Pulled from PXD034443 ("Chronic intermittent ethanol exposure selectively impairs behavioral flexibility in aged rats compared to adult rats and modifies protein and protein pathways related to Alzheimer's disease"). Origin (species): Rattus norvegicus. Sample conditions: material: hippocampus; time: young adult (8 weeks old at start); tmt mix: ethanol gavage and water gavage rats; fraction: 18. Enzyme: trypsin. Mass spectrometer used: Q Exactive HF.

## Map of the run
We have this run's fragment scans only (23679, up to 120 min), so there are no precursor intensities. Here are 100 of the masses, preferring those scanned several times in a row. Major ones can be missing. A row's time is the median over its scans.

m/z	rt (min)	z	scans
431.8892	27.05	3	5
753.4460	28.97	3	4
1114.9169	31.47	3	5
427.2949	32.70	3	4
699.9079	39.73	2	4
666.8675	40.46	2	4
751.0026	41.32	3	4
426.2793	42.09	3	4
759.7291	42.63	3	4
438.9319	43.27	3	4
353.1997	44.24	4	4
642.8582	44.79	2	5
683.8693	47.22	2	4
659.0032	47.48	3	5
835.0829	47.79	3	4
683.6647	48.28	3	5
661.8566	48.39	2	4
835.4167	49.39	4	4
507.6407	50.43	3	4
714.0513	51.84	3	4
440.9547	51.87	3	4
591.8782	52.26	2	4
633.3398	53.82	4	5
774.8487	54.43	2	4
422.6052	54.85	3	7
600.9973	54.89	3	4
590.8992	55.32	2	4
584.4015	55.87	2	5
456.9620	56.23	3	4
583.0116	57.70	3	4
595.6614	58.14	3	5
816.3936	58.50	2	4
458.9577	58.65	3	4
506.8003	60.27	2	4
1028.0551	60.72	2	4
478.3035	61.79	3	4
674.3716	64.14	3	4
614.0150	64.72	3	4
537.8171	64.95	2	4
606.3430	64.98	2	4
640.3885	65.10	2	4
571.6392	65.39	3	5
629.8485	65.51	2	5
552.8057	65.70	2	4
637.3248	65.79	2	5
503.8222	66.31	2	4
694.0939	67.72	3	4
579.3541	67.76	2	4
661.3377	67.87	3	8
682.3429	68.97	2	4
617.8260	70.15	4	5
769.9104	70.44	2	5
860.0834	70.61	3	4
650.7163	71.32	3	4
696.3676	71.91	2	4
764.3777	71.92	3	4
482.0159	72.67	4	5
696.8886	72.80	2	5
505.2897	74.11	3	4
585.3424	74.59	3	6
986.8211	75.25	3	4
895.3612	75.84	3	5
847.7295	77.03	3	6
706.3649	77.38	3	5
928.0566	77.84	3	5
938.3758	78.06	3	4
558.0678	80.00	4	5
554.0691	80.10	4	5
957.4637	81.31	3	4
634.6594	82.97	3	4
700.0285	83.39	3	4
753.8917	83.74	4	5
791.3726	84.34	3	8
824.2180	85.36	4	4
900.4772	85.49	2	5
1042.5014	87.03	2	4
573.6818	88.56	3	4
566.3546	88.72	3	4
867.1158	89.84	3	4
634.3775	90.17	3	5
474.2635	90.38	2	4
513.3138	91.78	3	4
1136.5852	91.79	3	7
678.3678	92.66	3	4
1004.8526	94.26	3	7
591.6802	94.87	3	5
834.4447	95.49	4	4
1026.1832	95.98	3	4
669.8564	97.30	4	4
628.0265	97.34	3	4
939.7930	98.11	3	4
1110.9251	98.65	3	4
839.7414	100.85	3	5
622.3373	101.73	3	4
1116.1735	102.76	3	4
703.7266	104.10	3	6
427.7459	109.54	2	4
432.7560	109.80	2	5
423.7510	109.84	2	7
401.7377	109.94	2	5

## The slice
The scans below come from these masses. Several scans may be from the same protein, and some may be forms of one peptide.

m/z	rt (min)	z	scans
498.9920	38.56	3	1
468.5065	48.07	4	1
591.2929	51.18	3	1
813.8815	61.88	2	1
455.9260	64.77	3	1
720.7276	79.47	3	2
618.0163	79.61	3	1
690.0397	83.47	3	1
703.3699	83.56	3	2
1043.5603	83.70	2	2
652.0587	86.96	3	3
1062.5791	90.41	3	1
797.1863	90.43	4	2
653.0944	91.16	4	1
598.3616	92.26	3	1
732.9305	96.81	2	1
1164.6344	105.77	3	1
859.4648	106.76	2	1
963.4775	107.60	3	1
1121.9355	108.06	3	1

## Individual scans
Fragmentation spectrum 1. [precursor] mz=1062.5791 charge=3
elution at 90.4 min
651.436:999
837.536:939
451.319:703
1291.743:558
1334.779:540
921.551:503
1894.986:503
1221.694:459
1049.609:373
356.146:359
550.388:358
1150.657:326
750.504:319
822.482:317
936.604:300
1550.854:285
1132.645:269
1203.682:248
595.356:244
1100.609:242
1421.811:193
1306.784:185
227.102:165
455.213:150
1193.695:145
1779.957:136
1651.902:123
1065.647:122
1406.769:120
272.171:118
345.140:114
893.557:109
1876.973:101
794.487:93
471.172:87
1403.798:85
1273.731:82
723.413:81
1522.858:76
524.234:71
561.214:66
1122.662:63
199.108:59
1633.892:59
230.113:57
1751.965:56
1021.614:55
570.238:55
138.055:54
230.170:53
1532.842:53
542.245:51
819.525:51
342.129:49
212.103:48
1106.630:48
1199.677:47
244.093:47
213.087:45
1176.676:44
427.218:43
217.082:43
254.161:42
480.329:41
Ions assigned:
- y1, 451.32
- y2, 550.39
- y3, 651.44
- y4, 750.50
- y5, 837.54
- y6, 936.60
- y7, 1065.65
- y9, 1291.74
- y10, 1406.77
- b2, 254.16
- b4, 480.33
- b5, 595.36
- b6, 723.41
- b7, 822.48
- b8, 921.55
- b9, 1049.61
- b10, 1150.66
- b11, 1221.69
- b12, 1334.78
- b13, 1421.81
- b14, 1550.85
- b15, 1651.90
- b16, 1779.96
- b17, 1894.99
- y5-H2O, 819.53
- y8-H2O, 1176.68
- y9-H2O, 1273.73
- b10-H2O, 1132.65
- b11-H2O, 1203.68
- b13-H2O, 1403.80
- b14-H2O, 1532.84
- b15-H2O, 1633.89
- b17-H2O, 1876.97
- a7, 794.49
- a8, 893.56
- a9, 1021.61
- a10, 1122.66
- a11, 1193.70
- a12, 1306.78
- a14, 1522.86
- a16, 1751.97
- internal-PE-CO, 199.11
- internal-QT-H2O, 212.10
- internal-DP, 213.09
- internal-SE, 217.08
- internal-PE, 227.10
- internal-QT, 230.11
- internal-DQ, 244.09
- internal-DPE, 342.13
- internal-TQD, 345.14
- internal-PEE, 356.15
- internal-PEEV, 455.21
- internal-DPEE, 471.17
- internal-PEEVS, 542.25
Leading candidate: RPLIDQVVQTALSETQDPEEVSVTVK(tmtpro), 99%
From: Clathrin heavy chain 1 (Cltc, P11442)

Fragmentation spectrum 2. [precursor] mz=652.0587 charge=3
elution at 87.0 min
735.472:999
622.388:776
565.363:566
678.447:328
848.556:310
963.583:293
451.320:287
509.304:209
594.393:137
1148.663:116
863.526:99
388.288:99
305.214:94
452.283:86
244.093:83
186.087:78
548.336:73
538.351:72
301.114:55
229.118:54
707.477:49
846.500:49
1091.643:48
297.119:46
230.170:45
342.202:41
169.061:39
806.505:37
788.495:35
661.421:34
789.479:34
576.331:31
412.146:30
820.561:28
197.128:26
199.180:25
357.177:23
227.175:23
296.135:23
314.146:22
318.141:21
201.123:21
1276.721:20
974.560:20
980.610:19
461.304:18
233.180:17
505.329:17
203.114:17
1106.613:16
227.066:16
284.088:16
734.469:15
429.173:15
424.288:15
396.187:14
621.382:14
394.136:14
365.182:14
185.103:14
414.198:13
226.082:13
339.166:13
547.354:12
Ions assigned:
- y1, 451.32
- y2, 565.36
- y3, 678.45
- y4, 806.51
- y5, 863.53
- y7, 1106.61
- b1, 452.28
- b2, 509.30
- b3, 622.39
- b4, 735.47
- b5, 848.56
- b6, 963.58
- b7, 1091.64
- b8, 1148.66
- b9, 1276.72
- y2-H2O, 547.35
- y2-NH3, 548.34
- y3-NH3, 661.42
- y4-H2O, 788.50
- y4-NH3, 789.48
- y5-NH3, 846.50
- y6-NH3, 974.56
- a1, 424.29
- a3, 594.39
- a4, 707.48
- a5, 820.56
- internal-QG, 186.09
- internal-IL-CO, 199.18
- internal-LD-CO, 201.12
- internal-IL, 227.18
- internal-LD, 229.12
- internal-DQ, 244.09
- internal-DQG, 301.11
- internal-QGQ, 314.15
- internal-LLD, 342.20
- internal-LDQ, 357.18
- internal-LDQG, 414.20
- internal-DQGQ, 429.17
- whole tag, 305.21
Leading candidate: (tmtpro)-FGILLDQGQLNK(tmtpro), 99%
From: Clathrin heavy chain 1 (Cltc, P11442)

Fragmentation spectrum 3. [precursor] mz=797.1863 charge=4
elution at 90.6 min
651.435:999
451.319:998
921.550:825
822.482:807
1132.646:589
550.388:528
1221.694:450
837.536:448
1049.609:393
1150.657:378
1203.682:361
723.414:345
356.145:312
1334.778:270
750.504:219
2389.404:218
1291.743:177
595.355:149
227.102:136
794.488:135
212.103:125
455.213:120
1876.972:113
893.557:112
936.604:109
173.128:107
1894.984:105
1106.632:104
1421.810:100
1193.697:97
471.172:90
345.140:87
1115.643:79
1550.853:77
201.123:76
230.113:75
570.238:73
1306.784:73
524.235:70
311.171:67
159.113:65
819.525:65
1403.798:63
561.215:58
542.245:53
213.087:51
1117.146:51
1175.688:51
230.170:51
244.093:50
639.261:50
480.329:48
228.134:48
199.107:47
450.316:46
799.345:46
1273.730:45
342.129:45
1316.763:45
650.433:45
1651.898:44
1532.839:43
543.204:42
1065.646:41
Same neutral mass as scan 1, in a different charge state and at about the same time. The peaks in common include scan 1's y1, y2, y3, y4, y5, y6, y7 and y9.
Ions assigned:
- y1, 451.32
- y2, 550.39
- y3, 651.44
- y4, 750.50
- y5, 837.54
- y6, 936.60
- y7, 1065.65
- y9, 1291.74
- b4, 480.33
- b5, 595.36
- b6, 723.41
- b7, 822.48
- b8, 921.55
- b9, 1049.61
- b10, 1150.66
- b11, 1221.69
- b12, 1334.78
- b13, 1421.81
- b14, 1550.85
- b15, 1651.90
- b17, 1894.98
- y5-H2O, 819.53
- y9-H2O, 1273.73
- b10-H2O, 1132.65
- b11-H2O, 1203.68
- b12-H2O, 1316.76
- b13-H2O, 1403.80
- b14-H2O, 1532.84
- b17-H2O, 1876.97
- a7, 794.49
- a8, 893.56
- a11, 1193.70
- a12, 1306.78
- internal-LS-CO, 173.13
- internal-PE-CO, 199.11
- internal-LS, 201.12
- internal-QT-H2O, 212.10
- internal-DP, 213.09
- internal-PE, 227.10
- internal-QV, 228.13
- internal-QT, 230.11
- internal-DQ, 244.09
- internal-DPE, 342.13
- internal-TQD, 345.14
- internal-PEE, 356.15
- internal-PEEV, 455.21
- internal-DPEE, 471.17
- internal-PEEVS, 542.25
Leading candidate: RPLIDQVVQTALSETQDPEEVSVTVK(tmtpro), 99%
From: Clathrin heavy chain 1 (Cltc, P11442)

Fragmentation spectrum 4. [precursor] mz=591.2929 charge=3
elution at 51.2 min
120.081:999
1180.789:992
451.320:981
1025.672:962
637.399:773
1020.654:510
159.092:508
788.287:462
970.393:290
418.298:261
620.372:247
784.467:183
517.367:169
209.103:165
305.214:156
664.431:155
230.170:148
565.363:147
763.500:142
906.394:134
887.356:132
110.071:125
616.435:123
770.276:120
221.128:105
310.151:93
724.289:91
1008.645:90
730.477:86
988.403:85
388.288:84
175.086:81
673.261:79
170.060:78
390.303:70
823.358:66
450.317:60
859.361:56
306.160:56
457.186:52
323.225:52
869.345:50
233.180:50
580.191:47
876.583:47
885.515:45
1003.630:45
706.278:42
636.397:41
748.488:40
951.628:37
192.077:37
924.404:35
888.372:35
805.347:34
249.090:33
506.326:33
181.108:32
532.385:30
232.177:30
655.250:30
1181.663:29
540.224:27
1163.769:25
Ions assigned:
- y1, 451.32
- y2, 637.40
- y3, 784.47
- y4, 885.52
- b2, 209.10
- b3, 310.15
- b4, 457.19
- b6, 673.26
- b7, 788.29
- b8, 887.36
- b9, 988.40
- y2-NH3, 620.37
- b5-H2O, 540.22
- b6-H2O, 655.25
- b7-CH4SO, 724.29
- b7-H2O, 770.28
- b8-CH4SO, 823.36
- b8-H2O, 869.35
- b9-CH4SO, 924.40
- b9-H2O, 970.39
- a2, 181.11
- a8, 859.36
- internal-TM(ox), 249.09
- Imm-H, 110.07
- Imm-F, 120.08
- Imm-W, 159.09
- whole tag, 305.21
Leading candidate: AHTM(ox)TDDVTFWK(tmtpro), 99%
From: Clathrin heavy chain 1 (Cltc, P11442)

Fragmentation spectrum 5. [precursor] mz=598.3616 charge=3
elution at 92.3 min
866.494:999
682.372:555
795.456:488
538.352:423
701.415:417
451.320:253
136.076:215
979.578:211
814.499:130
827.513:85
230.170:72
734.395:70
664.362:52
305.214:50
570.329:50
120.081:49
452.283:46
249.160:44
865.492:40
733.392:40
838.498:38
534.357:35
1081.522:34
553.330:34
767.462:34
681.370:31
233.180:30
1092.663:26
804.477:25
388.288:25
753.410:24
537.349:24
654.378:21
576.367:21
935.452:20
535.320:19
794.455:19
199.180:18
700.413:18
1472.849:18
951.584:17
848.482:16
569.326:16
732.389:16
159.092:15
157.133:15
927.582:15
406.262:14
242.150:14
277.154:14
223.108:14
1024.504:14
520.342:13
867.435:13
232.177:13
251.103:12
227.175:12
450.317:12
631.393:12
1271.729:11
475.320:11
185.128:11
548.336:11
Ions assigned:
- y1, 451.32
- y2, 538.35
- y3, 701.42
- y4, 814.50
- y5, 927.58
- b1, 452.28
- b2, 553.33
- b3, 682.37
- b4, 795.46
- b5, 866.49
- b6, 979.58
- b7, 1092.66
- y2-H2O, 520.34
- b2-H2O, 535.32
- b3-H2O, 664.36
- b5-H2O, 848.48
- a3, 654.38
- a4, 767.46
- a5, 838.50
- a6, 951.58
- internal-LA-CO, 157.13
- internal-LA, 185.13
- internal-IL-CO, 199.18
- internal-YS-CO, 223.11
- internal-IL, 227.18
- internal-LY-CO, 249.16
- internal-YS, 251.10
- internal-LY, 277.15
- Imm-F, 120.08
- Imm-Y, 136.08
- whole tag, 305.21
Leading candidate: (tmtpro)-FTELAILYSK(tmtpro), 99%
From: Clathrin heavy chain 1 (Cltc, P11442)

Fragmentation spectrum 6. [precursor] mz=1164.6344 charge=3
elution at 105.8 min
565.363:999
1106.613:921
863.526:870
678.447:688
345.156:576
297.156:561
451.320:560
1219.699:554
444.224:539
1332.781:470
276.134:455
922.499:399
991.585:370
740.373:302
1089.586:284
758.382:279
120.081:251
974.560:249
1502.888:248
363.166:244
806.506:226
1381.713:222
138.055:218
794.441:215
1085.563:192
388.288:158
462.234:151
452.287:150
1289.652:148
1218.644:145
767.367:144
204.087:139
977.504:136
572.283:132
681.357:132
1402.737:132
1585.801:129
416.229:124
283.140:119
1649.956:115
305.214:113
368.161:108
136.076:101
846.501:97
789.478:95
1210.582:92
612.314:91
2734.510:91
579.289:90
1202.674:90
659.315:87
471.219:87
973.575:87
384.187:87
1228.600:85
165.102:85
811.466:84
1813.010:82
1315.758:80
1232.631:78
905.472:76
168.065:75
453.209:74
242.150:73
Against scan 2, this peptide measures about 1537.73 Da heavier. Recurring here: that scan's y1, y2, y3, y4, y5 and y7.
Ions assigned:
- y1, 451.32
- y2, 565.36
- y3, 678.45
- y4, 806.51
- y5, 863.53
- y6, 991.59
- y7, 1106.61
- y8, 1219.70
- y9, 1332.78
- y11, 1502.89
- y12, 1649.96
- y13, 1813.01
- y22, 2734.51
- b2, 276.13
- b3, 363.17
- b4, 462.23
- b7, 758.38
- b12, 1228.60
- y4-NH3, 789.48
- y5-NH3, 846.50
- y6-NH3, 974.56
- y7-NH3, 1089.59
- y8-NH3, 1202.67
- y9-NH3, 1315.76
- b3-H2O, 345.16
- b4-H2O, 444.22
- b6-H2O, 612.31
- b7-H2O, 740.37
- b12-H2O, 1210.58
- internal-LQ, 242.15
- internal-QPG, 283.14
- internal-PAQ, 297.16
- internal-YFG, 368.16
- internal-PGQT, 384.19
- internal-PLLQ, 452.29
- internal-PGQTS, 471.22
- internal-PAQPGQ, 579.29
- Imm-F, 120.08
- Imm-Y, 136.08
- whole tag, 305.21
Leading candidate: FQSVPAQPGQTSPLLQYFGILLDQGQLNK(tmtpro), 99%
From: Clathrin heavy chain 1 (Cltc, P11442)

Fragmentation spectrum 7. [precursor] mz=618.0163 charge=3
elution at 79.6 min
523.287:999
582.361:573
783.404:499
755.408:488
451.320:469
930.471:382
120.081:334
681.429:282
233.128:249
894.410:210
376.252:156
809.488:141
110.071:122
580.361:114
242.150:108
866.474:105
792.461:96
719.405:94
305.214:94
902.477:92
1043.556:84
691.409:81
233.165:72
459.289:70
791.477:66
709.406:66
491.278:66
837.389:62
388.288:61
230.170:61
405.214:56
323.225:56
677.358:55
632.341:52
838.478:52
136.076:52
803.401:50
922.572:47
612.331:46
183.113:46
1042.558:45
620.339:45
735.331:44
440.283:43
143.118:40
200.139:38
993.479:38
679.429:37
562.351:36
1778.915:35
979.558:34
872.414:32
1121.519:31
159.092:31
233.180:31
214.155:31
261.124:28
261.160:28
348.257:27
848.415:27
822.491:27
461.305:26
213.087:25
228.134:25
Ions assigned:
- y1, 451.32
- y2, 582.36
- y3, 681.43
- y4, 809.49
- y5, 922.57
- b1, 376.25
- b2, 523.29
- b3, 620.34
- b4, 783.40
- b5, 930.47
- b6, 1043.56
- y4-H2O, 791.48
- y4-NH3, 792.46
- b2-CH4SO, 459.29
- b4-CH4SO, 719.41
- b5-CH4SO, 866.47
- b6-CH4SO, 979.56
- a1, 348.26
- a4, 755.41
- a5, 902.48
- internal-QV-CO, 200.14
- internal-IQ-CO, 214.16
- internal-QV, 228.13
- internal-PY-CO, 233.13
- internal-FI-CO, 233.17
- internal-IQ, 242.15
- internal-PY, 261.12
- internal-FI, 261.16
- Imm-F, 120.08
- Imm-Y, 136.08
- whole tag, 305.21
Leading candidate: (tmtpro)-AM(ox)PYFIQVMK(tmtpro), 99%
From: Clathrin heavy chain 1 (Cltc, P11442)

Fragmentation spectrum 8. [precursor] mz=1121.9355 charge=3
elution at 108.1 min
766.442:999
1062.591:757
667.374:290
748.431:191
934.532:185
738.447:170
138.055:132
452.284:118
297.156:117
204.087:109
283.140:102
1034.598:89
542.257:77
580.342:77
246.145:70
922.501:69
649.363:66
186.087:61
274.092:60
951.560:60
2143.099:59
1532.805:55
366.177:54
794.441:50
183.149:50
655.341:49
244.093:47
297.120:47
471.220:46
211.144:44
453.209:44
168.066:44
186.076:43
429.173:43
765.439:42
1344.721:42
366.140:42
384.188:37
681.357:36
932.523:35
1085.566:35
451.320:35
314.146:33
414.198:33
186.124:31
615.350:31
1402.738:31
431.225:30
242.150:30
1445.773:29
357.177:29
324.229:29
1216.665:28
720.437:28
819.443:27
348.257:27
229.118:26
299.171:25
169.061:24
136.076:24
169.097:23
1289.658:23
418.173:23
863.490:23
Ions assigned:
- y2, 246.15
- y4, 431.23
- b1, 452.28
- b2, 580.34
- b3, 667.37
- b4, 766.44
- b5, 863.49
- b6, 934.53
- b7, 1062.59
- b9, 1216.67
- b10, 1344.72
- b11, 1445.77
- b12, 1532.81
- y2-NH3, 229.12
- y3-NH3, 357.18
- y4-NH3, 414.20
- y5-NH3, 542.26
- b3-H2O, 649.36
- b4-H2O, 748.43
- a4, 738.45
- a7, 1034.60
- internal-PA, 169.10
- internal-PL-CO, 183.15
- internal-GQ, 186.09
- internal-PL, 211.14
- internal-LQ, 242.15
- internal-DQ, 244.09
- internal-QPG, 283.14
- internal-PAQ, 297.16
- internal-GQL, 299.17
- internal-QGQ, 314.15
- internal-PLL, 324.23
- internal-PGQT, 384.19
- internal-DQGQ, 429.17
- internal-PGQTS, 471.22
- internal-PLLQY, 615.35
- Imm-Y, 136.08
Leading candidate: (tmtpro)-FQSVPAQPGQTSPLLQYFGILLDQGQLN, 90%
From: Clathrin heavy chain 1 (Cltc, P11442)

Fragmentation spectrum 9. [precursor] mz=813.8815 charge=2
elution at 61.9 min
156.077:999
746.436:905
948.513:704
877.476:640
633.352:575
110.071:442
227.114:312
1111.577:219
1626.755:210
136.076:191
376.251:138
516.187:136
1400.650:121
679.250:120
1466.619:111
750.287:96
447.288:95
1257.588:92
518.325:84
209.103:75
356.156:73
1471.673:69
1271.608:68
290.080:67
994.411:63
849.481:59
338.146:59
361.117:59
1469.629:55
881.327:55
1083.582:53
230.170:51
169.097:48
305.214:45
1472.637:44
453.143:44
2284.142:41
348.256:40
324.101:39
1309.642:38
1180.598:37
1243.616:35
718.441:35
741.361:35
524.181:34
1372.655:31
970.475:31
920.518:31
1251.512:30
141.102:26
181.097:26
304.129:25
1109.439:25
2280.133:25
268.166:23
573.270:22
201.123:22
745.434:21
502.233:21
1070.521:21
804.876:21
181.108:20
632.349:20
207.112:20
Ions assigned:
- y1, 156.08
- y2, 227.11
- y3, 356.16
- y4, 516.19
- y5, 679.25
- y6, 750.29
- y7, 881.33
- y8, 994.41
- y9, 1109.44
- y11, 1251.51
- b1, 376.25
- b2, 447.29
- b3, 518.33
- b4, 633.35
- b5, 746.44
- b6, 877.48
- b7, 948.51
- b8, 1111.58
- b9, 1271.61
- b10, 1400.65
- y2-H2O, 209.10
- y3-H2O, 338.15
- a1, 348.26
- a5, 718.44
- a6, 849.48
- a7, 920.52
- a8, 1083.58
- a9, 1243.62
- a10, 1372.66
- parent-H2O(2+), 804.88
- parent, 1626.76
- internal-C(cam)E, 290.08
- internal-YC(cam), 324.10
- internal-C(cam)EA, 361.12
- internal-YC(cam)E, 453.14
- internal-AYC(cam)E, 524.18
- Imm-H, 110.07
- Imm-Y, 136.08
- whole tag, 305.21
Leading candidate: (tmtpro)-AAADLMAYC(cam)EAH, 99%
From: Guanine nucleotide-binding protein subunit gamma (A0A9X9ZA26)

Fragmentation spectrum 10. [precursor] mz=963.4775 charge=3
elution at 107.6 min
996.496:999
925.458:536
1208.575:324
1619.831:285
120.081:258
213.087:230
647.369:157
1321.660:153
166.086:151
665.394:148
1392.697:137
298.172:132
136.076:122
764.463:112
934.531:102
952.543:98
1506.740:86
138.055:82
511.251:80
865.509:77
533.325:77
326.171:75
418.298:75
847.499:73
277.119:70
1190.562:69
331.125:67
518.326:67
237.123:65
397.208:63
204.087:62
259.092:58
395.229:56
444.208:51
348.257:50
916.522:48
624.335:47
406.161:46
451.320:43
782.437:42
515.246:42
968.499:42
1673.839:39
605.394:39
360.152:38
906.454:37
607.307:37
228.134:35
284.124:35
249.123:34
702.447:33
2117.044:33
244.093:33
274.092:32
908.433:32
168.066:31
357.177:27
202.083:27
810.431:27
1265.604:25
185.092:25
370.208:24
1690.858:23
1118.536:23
Ions assigned:
- y1, 166.09
- y2, 237.12
- b1, 418.30
- b2, 533.33
- b3, 647.37
- b4, 810.43
- b5, 925.46
- b6, 996.50
- b8, 1208.58
- b9, 1321.66
- b10, 1392.70
- b11, 1506.74
- b12, 1619.83
- b13, 1690.86
- b5-NH3, 908.43
- b8-H2O, 1190.56
- b13-NH3, 1673.84
- b17-NH3, 2117.04
- a4, 782.44
- a6, 968.50
- internal-PD-CO, 185.09
- internal-SN, 202.08
- internal-PD, 213.09
- internal-NI, 228.13
- internal-NE, 244.09
- internal-FE-CO, 249.12
- internal-EE, 259.09
- internal-FE, 277.12
- internal-DAP, 284.12
- internal-PDI, 326.17
- internal-SNE, 331.13
- internal-NEL, 357.18
- internal-ANIA, 370.21
- internal-APDI, 397.21
- internal-FEE, 406.16
- internal-ISNE, 444.21
- internal-PDIAN, 511.25
- internal-PDIANI, 624.34
- Imm-F, 120.08
- Imm-Y, 136.08
Leading candidate: (tmtpro)-LDNYDAPDIANIAISNELFEEAF, 99%
From: Clathrin heavy chain 1 (Cltc, P11442)

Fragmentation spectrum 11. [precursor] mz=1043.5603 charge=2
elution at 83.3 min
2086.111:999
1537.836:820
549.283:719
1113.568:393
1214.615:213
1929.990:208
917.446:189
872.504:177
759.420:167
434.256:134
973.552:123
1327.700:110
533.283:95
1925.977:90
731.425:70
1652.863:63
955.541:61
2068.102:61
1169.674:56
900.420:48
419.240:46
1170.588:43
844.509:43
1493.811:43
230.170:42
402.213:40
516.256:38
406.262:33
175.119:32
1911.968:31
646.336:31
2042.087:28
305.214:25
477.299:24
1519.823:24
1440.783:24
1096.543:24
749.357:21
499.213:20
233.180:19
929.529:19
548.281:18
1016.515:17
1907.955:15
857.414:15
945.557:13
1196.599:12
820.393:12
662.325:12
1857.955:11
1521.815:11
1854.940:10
Ions assigned:
- y1, 175.12
- y3, 419.24
- y4, 533.28
- y5, 662.33
- y6, 749.36
- y7, 820.39
- y8, 917.45
- y9, 1016.52
- y10, 1113.57
- y11, 1214.62
- y12, 1327.70
- y13, 1440.78
- y14, 1537.84
- y15, 1652.86
- b1, 434.26
- b2, 549.28
- b3, 646.34
- b4, 759.42
- b5, 872.50
- b6, 973.55
- b8, 1169.67
- y3-NH3, 402.21
- y4-NH3, 516.26
- y8-NH3, 900.42
- y10-NH3, 1096.54
- y10-H2O(2+), 548.28
- y11-H2O, 1196.60
- y14-H2O, 1519.82
- b6-H2O, 955.54
- a1, 406.26
- a4, 731.43
- a5, 844.51
- a6, 945.56
- parent, 2086.11
- internal-PASEN, 499.21
- whole tag, 305.21
Leading candidate: (tmtpro)-EDPLLTPVPASENPFR, 99%
From: Guanine nucleotide-binding protein subunit gamma (A0A9X9ZA26)

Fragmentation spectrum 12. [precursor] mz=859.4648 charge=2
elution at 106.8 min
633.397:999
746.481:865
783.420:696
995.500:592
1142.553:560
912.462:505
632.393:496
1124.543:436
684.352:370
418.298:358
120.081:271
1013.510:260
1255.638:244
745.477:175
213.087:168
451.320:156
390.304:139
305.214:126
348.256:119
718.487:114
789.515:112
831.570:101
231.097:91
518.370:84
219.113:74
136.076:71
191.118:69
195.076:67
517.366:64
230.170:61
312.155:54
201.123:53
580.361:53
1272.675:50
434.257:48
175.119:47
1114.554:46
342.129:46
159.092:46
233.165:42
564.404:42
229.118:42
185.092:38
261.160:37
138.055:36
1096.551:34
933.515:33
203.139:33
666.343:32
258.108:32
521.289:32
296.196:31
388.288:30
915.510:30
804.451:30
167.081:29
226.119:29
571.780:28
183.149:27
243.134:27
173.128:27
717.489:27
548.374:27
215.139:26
Ions assigned:
- y2, 203.14
- b1, 434.26
- b2, 521.29
- b3, 684.35
- b4, 783.42
- b5, 912.46
- b6, 1013.51
- b7, 1142.55
- b8, 1255.64
- b3-H2O, 666.34
- b6-H2O, 995.50
- b7-H2O, 1124.54
- a7, 1114.55
- internal-FA-CO, 191.12
- internal-VE-CO, 201.12
- internal-ET-H2O, 213.09
- internal-EL-CO, 215.14
- internal-FA, 219.11
- internal-VE, 229.12
- internal-ET, 231.10
- internal-IF-CO, 233.17
- internal-EL, 243.13
- internal-IF, 261.16
- Imm-F, 120.08
- Imm-Y, 136.08
- whole tag, 305.21
Leading candidate: (tmtpro)-ESYVETELIFAL, 99%
From: Clathrin heavy chain 1 (Cltc, P11442)

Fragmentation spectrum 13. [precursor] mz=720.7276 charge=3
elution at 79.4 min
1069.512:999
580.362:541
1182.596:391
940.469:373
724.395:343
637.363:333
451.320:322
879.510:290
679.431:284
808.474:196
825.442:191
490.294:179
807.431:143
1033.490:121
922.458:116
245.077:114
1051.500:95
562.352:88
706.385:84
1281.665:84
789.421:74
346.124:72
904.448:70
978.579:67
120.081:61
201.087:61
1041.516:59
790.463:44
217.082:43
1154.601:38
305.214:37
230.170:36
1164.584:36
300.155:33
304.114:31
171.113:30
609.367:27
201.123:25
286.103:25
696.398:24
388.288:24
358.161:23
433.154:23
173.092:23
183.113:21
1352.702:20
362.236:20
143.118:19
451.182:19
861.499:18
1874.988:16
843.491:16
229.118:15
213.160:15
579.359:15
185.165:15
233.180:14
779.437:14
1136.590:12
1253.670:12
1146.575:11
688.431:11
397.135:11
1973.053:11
Ions assigned:
- y1, 451.32
- y2, 580.36
- y3, 679.43
- y4, 808.47
- y5, 879.51
- y6, 978.58
- b1, 362.24
- b2, 490.29
- b3, 637.36
- b4, 724.40
- b5, 825.44
- b6, 940.47
- b7, 1069.51
- b8, 1182.60
- b9, 1281.67
- b10, 1352.70
- y2-H2O, 562.35
- y4-H2O, 790.46
- y5-H2O, 861.50
- b4-H2O, 706.39
- b5-H2O, 807.43
- b6-H2O, 922.46
- b7-H2O, 1051.50
- b8-H2O, 1164.58
- a3, 609.37
- a4, 696.40
- a7, 1041.52
- a8, 1154.60
- a9, 1253.67
- internal-VA-CO, 143.12
- internal-VA, 171.11
- internal-AE-CO, 173.09
- internal-LV-CO, 185.17
- internal-AE, 201.09
- internal-EV-CO, 201.12
- internal-LV, 213.16
- internal-TD, 217.08
- internal-EV, 229.12
- internal-DE, 245.08
- internal-STD-H2O, 286.10
- internal-VAE, 300.16
- internal-STD, 304.11
- internal-TDE, 346.12
- internal-DEL, 358.16
- internal-STDE, 433.15
- internal-FSTD, 451.18
- Imm-F, 120.08
- whole tag, 305.21
Leading candidate: (tmtpro)-GQFSTDELVAEVEK(tmtpro), 99%
From: Clathrin heavy chain 1 (Cltc, P11442)

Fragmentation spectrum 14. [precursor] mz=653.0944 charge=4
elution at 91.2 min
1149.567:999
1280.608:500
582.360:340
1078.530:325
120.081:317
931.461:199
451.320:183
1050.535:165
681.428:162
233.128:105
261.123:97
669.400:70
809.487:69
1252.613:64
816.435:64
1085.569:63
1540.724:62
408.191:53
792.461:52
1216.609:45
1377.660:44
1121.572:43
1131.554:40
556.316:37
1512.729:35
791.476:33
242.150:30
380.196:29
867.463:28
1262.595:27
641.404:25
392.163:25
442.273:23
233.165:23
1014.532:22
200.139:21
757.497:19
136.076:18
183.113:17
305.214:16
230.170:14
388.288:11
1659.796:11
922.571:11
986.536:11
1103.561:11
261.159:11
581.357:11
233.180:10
Relative to scan 7, this peptide measures about 757.32 Da heavier. Recurring here: that scan's y1, y2, y3, y4 and y5. Moved by the same mass: that scan's b2 to 1280.61 (b8 here), b3 to 1377.66 (b9 here), b4 to 1540.72 (b10 here).
Ions assigned:
- y1, 451.32
- y2, 582.36
- y3, 681.43
- y4, 809.49
- y5, 922.57
- b1, 442.27
- b2, 556.32
- b3, 669.40
- b4, 816.44
- b5, 931.46
- b6, 1078.53
- b7, 1149.57
- b8, 1280.61
- b9, 1377.66
- b10, 1540.72
- y4-H2O, 791.48
- y4-NH3, 792.46
- b5-CH4SO, 867.46
- b6-CH4SO, 1014.53
- b7-CH4SO, 1085.57
- b7-H2O, 1131.55
- b8-CH4SO, 1216.61
- b8-H2O, 1262.60
- a3, 641.40
- a6, 1050.54
- a7, 1121.57
- a8, 1252.61
- a10, 1512.73
- internal-PY-CO, 233.13
- internal-FI-CO, 233.17
- internal-IQ, 242.15
- internal-PY, 261.12
- internal-FI, 261.16
- internal-MPY, 392.16
- internal-PYF, 408.19
- Imm-F, 120.08
- Imm-Y, 136.08
- whole tag, 305.21
Leading candidate: (tmtpro)-HNIM(ox)DFAMPYFIQVMK(tmtpro), 99%
From: Clathrin heavy chain 1 (Cltc, P11442)

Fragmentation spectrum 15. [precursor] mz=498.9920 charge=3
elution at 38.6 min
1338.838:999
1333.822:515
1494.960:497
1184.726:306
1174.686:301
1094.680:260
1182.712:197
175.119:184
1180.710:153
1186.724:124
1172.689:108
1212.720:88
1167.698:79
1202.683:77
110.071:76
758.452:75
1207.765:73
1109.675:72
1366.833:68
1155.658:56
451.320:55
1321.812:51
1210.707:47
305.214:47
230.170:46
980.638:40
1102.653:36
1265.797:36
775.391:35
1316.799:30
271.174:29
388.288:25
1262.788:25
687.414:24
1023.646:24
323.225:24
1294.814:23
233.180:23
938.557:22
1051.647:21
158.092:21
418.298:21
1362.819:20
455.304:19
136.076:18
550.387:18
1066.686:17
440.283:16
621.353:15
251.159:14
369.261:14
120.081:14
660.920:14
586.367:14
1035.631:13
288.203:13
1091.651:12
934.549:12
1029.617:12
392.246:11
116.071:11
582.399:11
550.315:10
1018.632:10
Ions assigned:
- y1, 175.12
- y2, 288.20
- y5, 586.37
- y6, 687.41
- y7, 758.45
- b1(2+), 369.26
- b3(2+), 455.30
- b4, 980.64
- b5, 1094.68
- b6, 1207.77
- y1-NH3, 158.09
- y2-NH3, 271.17
- a5, 1066.69
- parent, 1494.96
- whole tag, 305.21
Leading candidate: (tmtpro)-K(tmtpro)ATANILR, 90%
From: Ras-specific guanine nucleotide-releasing factor 2 (Rasgrf2, Q99JE4)

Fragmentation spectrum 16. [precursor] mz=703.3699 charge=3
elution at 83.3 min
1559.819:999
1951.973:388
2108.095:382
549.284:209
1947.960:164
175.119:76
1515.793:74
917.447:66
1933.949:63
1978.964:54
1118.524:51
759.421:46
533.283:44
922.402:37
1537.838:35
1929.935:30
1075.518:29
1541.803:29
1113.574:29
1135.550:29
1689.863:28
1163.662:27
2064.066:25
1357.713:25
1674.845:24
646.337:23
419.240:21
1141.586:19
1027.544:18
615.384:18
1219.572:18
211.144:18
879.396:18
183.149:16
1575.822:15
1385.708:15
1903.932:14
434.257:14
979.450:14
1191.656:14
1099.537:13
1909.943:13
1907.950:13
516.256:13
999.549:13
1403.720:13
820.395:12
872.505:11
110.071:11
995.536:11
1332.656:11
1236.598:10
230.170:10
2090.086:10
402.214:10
Ions assigned: no ion series assigned
Leading candidate: none found

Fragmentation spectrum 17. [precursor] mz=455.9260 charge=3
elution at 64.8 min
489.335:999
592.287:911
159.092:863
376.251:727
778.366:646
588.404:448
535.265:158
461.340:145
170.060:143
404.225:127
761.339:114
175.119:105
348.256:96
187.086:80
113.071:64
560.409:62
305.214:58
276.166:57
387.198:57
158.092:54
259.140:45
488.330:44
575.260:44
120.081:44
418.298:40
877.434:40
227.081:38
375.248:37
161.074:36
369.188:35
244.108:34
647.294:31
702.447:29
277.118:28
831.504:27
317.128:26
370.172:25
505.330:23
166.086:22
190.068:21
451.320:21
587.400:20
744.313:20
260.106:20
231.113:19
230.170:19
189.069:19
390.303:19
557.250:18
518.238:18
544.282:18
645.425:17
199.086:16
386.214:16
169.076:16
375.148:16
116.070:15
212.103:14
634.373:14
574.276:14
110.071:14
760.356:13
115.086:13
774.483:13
Ions assigned:
- y1, 175.12
- y2, 276.17
- y3, 404.23
- y4, 535.27
- y5, 592.29
- y6, 778.37
- y7, 877.43
- b1, 376.25
- b2, 489.34
- b3, 588.40
- b4, 774.48
- b5, 831.50
- y1-NH3, 158.09
- y2-NH3, 259.14
- y3-H2O, 386.21
- y3-NH3, 387.20
- y4-NH3, 518.24
- y5-H2O, 574.28
- y5-NH3, 575.26
- y6-H2O, 760.36
- y6-NH3, 761.34
- a1, 348.26
- a2, 461.34
- a3, 560.41
- internal-GM-CO, 161.07
- internal-GM, 189.07
- internal-WG, 244.11
- internal-MQ, 260.11
- internal-GMQ, 317.13
- internal-WGM, 375.15
- Imm-W, 159.09
- whole tag, 305.21
Leading candidate: (tmtpro)-AIVWGMQTR, 99%
From: ATP-citrate synthase (Acly, P16638)

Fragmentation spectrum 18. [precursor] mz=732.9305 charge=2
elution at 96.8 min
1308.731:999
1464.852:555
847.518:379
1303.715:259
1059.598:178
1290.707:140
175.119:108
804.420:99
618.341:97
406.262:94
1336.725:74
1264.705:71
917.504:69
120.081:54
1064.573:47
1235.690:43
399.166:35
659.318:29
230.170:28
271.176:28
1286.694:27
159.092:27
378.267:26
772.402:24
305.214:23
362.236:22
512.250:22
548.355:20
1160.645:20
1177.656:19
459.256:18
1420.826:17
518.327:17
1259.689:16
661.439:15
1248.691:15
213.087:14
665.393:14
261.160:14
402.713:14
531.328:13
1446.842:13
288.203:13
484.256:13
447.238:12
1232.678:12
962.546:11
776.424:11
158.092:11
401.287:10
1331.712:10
Ions assigned:
- y1, 175.12
- y2, 288.20
- y3, 401.29
- y4, 548.36
- y5, 661.44
- y6, 847.52
- y7, 962.55
- y8, 1059.60
- b1, 406.26
- b3, 618.34
- b4, 804.42
- b5, 917.50
- b6, 1064.57
- b7, 1177.66
- y1-NH3, 158.09
- y2-NH3, 271.18
- y4-NH3, 531.33
- a1, 378.27
- a4, 776.42
- parent, 1464.85
- internal-PDW, 399.17
- internal-WIF, 447.24
- internal-PDWI, 512.25
- internal-PDWIF, 659.32
- internal-PDWIFL, 772.40
- Imm-F, 120.08
- Imm-W, 159.09
- whole tag, 305.21
Leading candidate: (tmtpro)-TPDWIFLLR, 99%
From: Clathrin heavy chain 1 (Cltc, P11442)

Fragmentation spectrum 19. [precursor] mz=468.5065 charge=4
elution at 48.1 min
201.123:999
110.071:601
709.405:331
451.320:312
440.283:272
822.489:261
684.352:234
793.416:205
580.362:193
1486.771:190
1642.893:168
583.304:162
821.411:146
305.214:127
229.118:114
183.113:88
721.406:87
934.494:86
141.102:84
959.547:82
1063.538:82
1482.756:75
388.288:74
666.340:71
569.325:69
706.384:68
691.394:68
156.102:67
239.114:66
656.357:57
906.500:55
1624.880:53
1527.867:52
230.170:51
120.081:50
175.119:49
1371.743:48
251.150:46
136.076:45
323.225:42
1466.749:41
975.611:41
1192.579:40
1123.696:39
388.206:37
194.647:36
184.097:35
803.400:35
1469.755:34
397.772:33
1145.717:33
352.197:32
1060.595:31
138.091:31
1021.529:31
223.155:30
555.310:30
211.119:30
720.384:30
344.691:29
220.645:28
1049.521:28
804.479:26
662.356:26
Ions assigned:
- y1, 451.32
- y2, 580.36
- y3, 709.41
- y4, 822.49
- y5, 959.55
- y6, 1060.60
- b6, 1049.52
- y3-H2O, 691.39
- y4-H2O, 804.48
- a6, 1021.53
- internal-THL, 352.20
- Imm-H, 110.07
- Imm-Y, 136.08
- whole tag, 305.21
Leading candidate: (tmtpro)-DLDYTHLEEK(tmtpro), 99%
From: Early endosome antigen 1 (Eea1, A0A8I6AIN6)

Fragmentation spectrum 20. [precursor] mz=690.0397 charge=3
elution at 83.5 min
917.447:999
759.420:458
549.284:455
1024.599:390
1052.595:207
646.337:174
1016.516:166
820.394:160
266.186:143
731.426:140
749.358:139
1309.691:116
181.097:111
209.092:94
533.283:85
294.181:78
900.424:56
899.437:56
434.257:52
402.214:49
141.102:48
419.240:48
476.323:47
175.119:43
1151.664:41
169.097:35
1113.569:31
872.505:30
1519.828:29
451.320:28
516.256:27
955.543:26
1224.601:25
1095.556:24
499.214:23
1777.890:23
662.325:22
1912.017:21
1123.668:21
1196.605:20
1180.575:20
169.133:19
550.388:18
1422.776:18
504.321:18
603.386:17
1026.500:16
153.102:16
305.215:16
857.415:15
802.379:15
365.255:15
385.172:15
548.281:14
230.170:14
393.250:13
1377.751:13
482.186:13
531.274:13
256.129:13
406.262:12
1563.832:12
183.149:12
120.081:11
Compared with scan 11, the neutral mass is about 18.01 Da lighter. Shared peaks include that scan's y3, y4, y5, y6, y7, y8, y9 and y10. Moved by the same mass: that scan's b6 to 955.54, b8 to 1151.66, y11 to 1196.61, y12 to 1309.69, y13 to 1422.78.
Ions assigned:
- y1, 175.12
- y3, 419.24
- y4, 533.28
- y5, 662.33
- y6, 749.36
- y7, 820.39
- y8, 917.45
- y9, 1016.52
- y10, 1113.57
- y11, 1196.61
- y12, 1309.69
- y13, 1422.78
- y14, 1519.83
- b1, 434.26
- b2, 549.28
- b3, 646.34
- b4, 759.42
- b5, 872.51
- b6, 955.54
- b7, 1052.60
- b8, 1151.66
- y3-NH3, 402.21
- y4-NH3, 516.26
- y7-H2O, 802.38
- y8-H2O, 899.44
- y8-NH3, 900.42
- y10-H2O, 1095.56
- y10-H2O(2+), 548.28
- b2-H2O, 531.27
- a1, 406.26
- a4, 731.43
- a7, 1024.60
- a8, 1123.67
- internal-PA-CO, 141.10
- internal-T(-h2o)P-CO, 153.10
- internal-PA, 169.10
- internal-T(-h2o)P, 181.10
- internal-PAS, 256.13
- internal-LT(-h2o)P, 294.18
- internal-PASE, 385.17
- internal-LT(-h2o)PV, 393.25
- internal-PASEN, 499.21
- internal-PLLT(-h2o)P, 504.32
- internal-PLLT(-h2o)PV, 603.39
- Imm-F, 120.08
- whole tag, 305.22
Leading candidate: (tmtpro)-EDPLLT(-h2o)PVPASENPFR, 85%
From: Guanine nucleotide-binding protein subunit gamma (A0A9X9ZA26)

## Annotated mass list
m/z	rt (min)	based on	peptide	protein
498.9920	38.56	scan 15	(tmtpro)-K(tmtpro)ATANILR	Rasgrf2
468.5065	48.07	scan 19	(tmtpro)-DLDYTHLEEK(tmtpro)	Eea1
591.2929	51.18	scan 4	AHTM(ox)TDDVTFWK(tmtpro)	Cltc
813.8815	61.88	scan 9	(tmtpro)-AAADLMAYC(cam)EAH	Guanine nucleotide-binding protein subunit gamma (A0A9X9ZA26)
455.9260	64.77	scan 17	(tmtpro)-AIVWGMQTR	Acly
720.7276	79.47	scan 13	(tmtpro)-GQFSTDELVAEVEK(tmtpro)	Cltc
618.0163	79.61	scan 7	(tmtpro)-AM(ox)PYFIQVMK(tmtpro)	Cltc
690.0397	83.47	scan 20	(tmtpro)-EDPLLT(-h2o)PVPASENPFR	Guanine nucleotide-binding protein subunit gamma (A0A9X9ZA26)
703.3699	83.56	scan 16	no label	-
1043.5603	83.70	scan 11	(tmtpro)-EDPLLTPVPASENPFR	Guanine nucleotide-binding protein subunit gamma (A0A9X9ZA26)
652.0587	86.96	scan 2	(tmtpro)-FGILLDQGQLNK(tmtpro)	Cltc
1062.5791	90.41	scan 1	RPLIDQVVQTALSETQDPEEVSVTVK(tmtpro)	Cltc
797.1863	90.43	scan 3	RPLIDQVVQTALSETQDPEEVSVTVK(tmtpro)	Cltc
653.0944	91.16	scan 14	(tmtpro)-HNIM(ox)DFAMPYFIQVMK(tmtpro)	Cltc
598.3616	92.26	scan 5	(tmtpro)-FTELAILYSK(tmtpro)	Cltc
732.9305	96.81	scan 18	(tmtpro)-TPDWIFLLR	Cltc
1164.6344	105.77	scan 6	FQSVPAQPGQTSPLLQYFGILLDQGQLNK(tmtpro)	Cltc
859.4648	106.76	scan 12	(tmtpro)-ESYVETELIFAL	Cltc
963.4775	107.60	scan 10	(tmtpro)-LDNYDAPDIANIAISNELFEEAF	Cltc
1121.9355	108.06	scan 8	(tmtpro)-FQSVPAQPGQTSPLLQYFGILLDQGQLN	Cltc

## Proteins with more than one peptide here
- Scans 1, 2, 3, 4, 5, 6, 7, 8, 10, 12, 13, 14 and 18: 12 peptides of Clathrin heavy chain 1 (Cltc, P11442). These scans cover residues 101-112, 401-429, 511-519, 838-851, 968-993, 1047-1069, 1166-1177, 1317-1326 and 1589-1604 of its 1675 residues.
- Scans 9, 11 and 20: 2 peptides of Guanine nucleotide-binding protein subunit gamma (A0A9X9ZA26). These scans cover residues 33-44 and 47-62 of its 71 residues.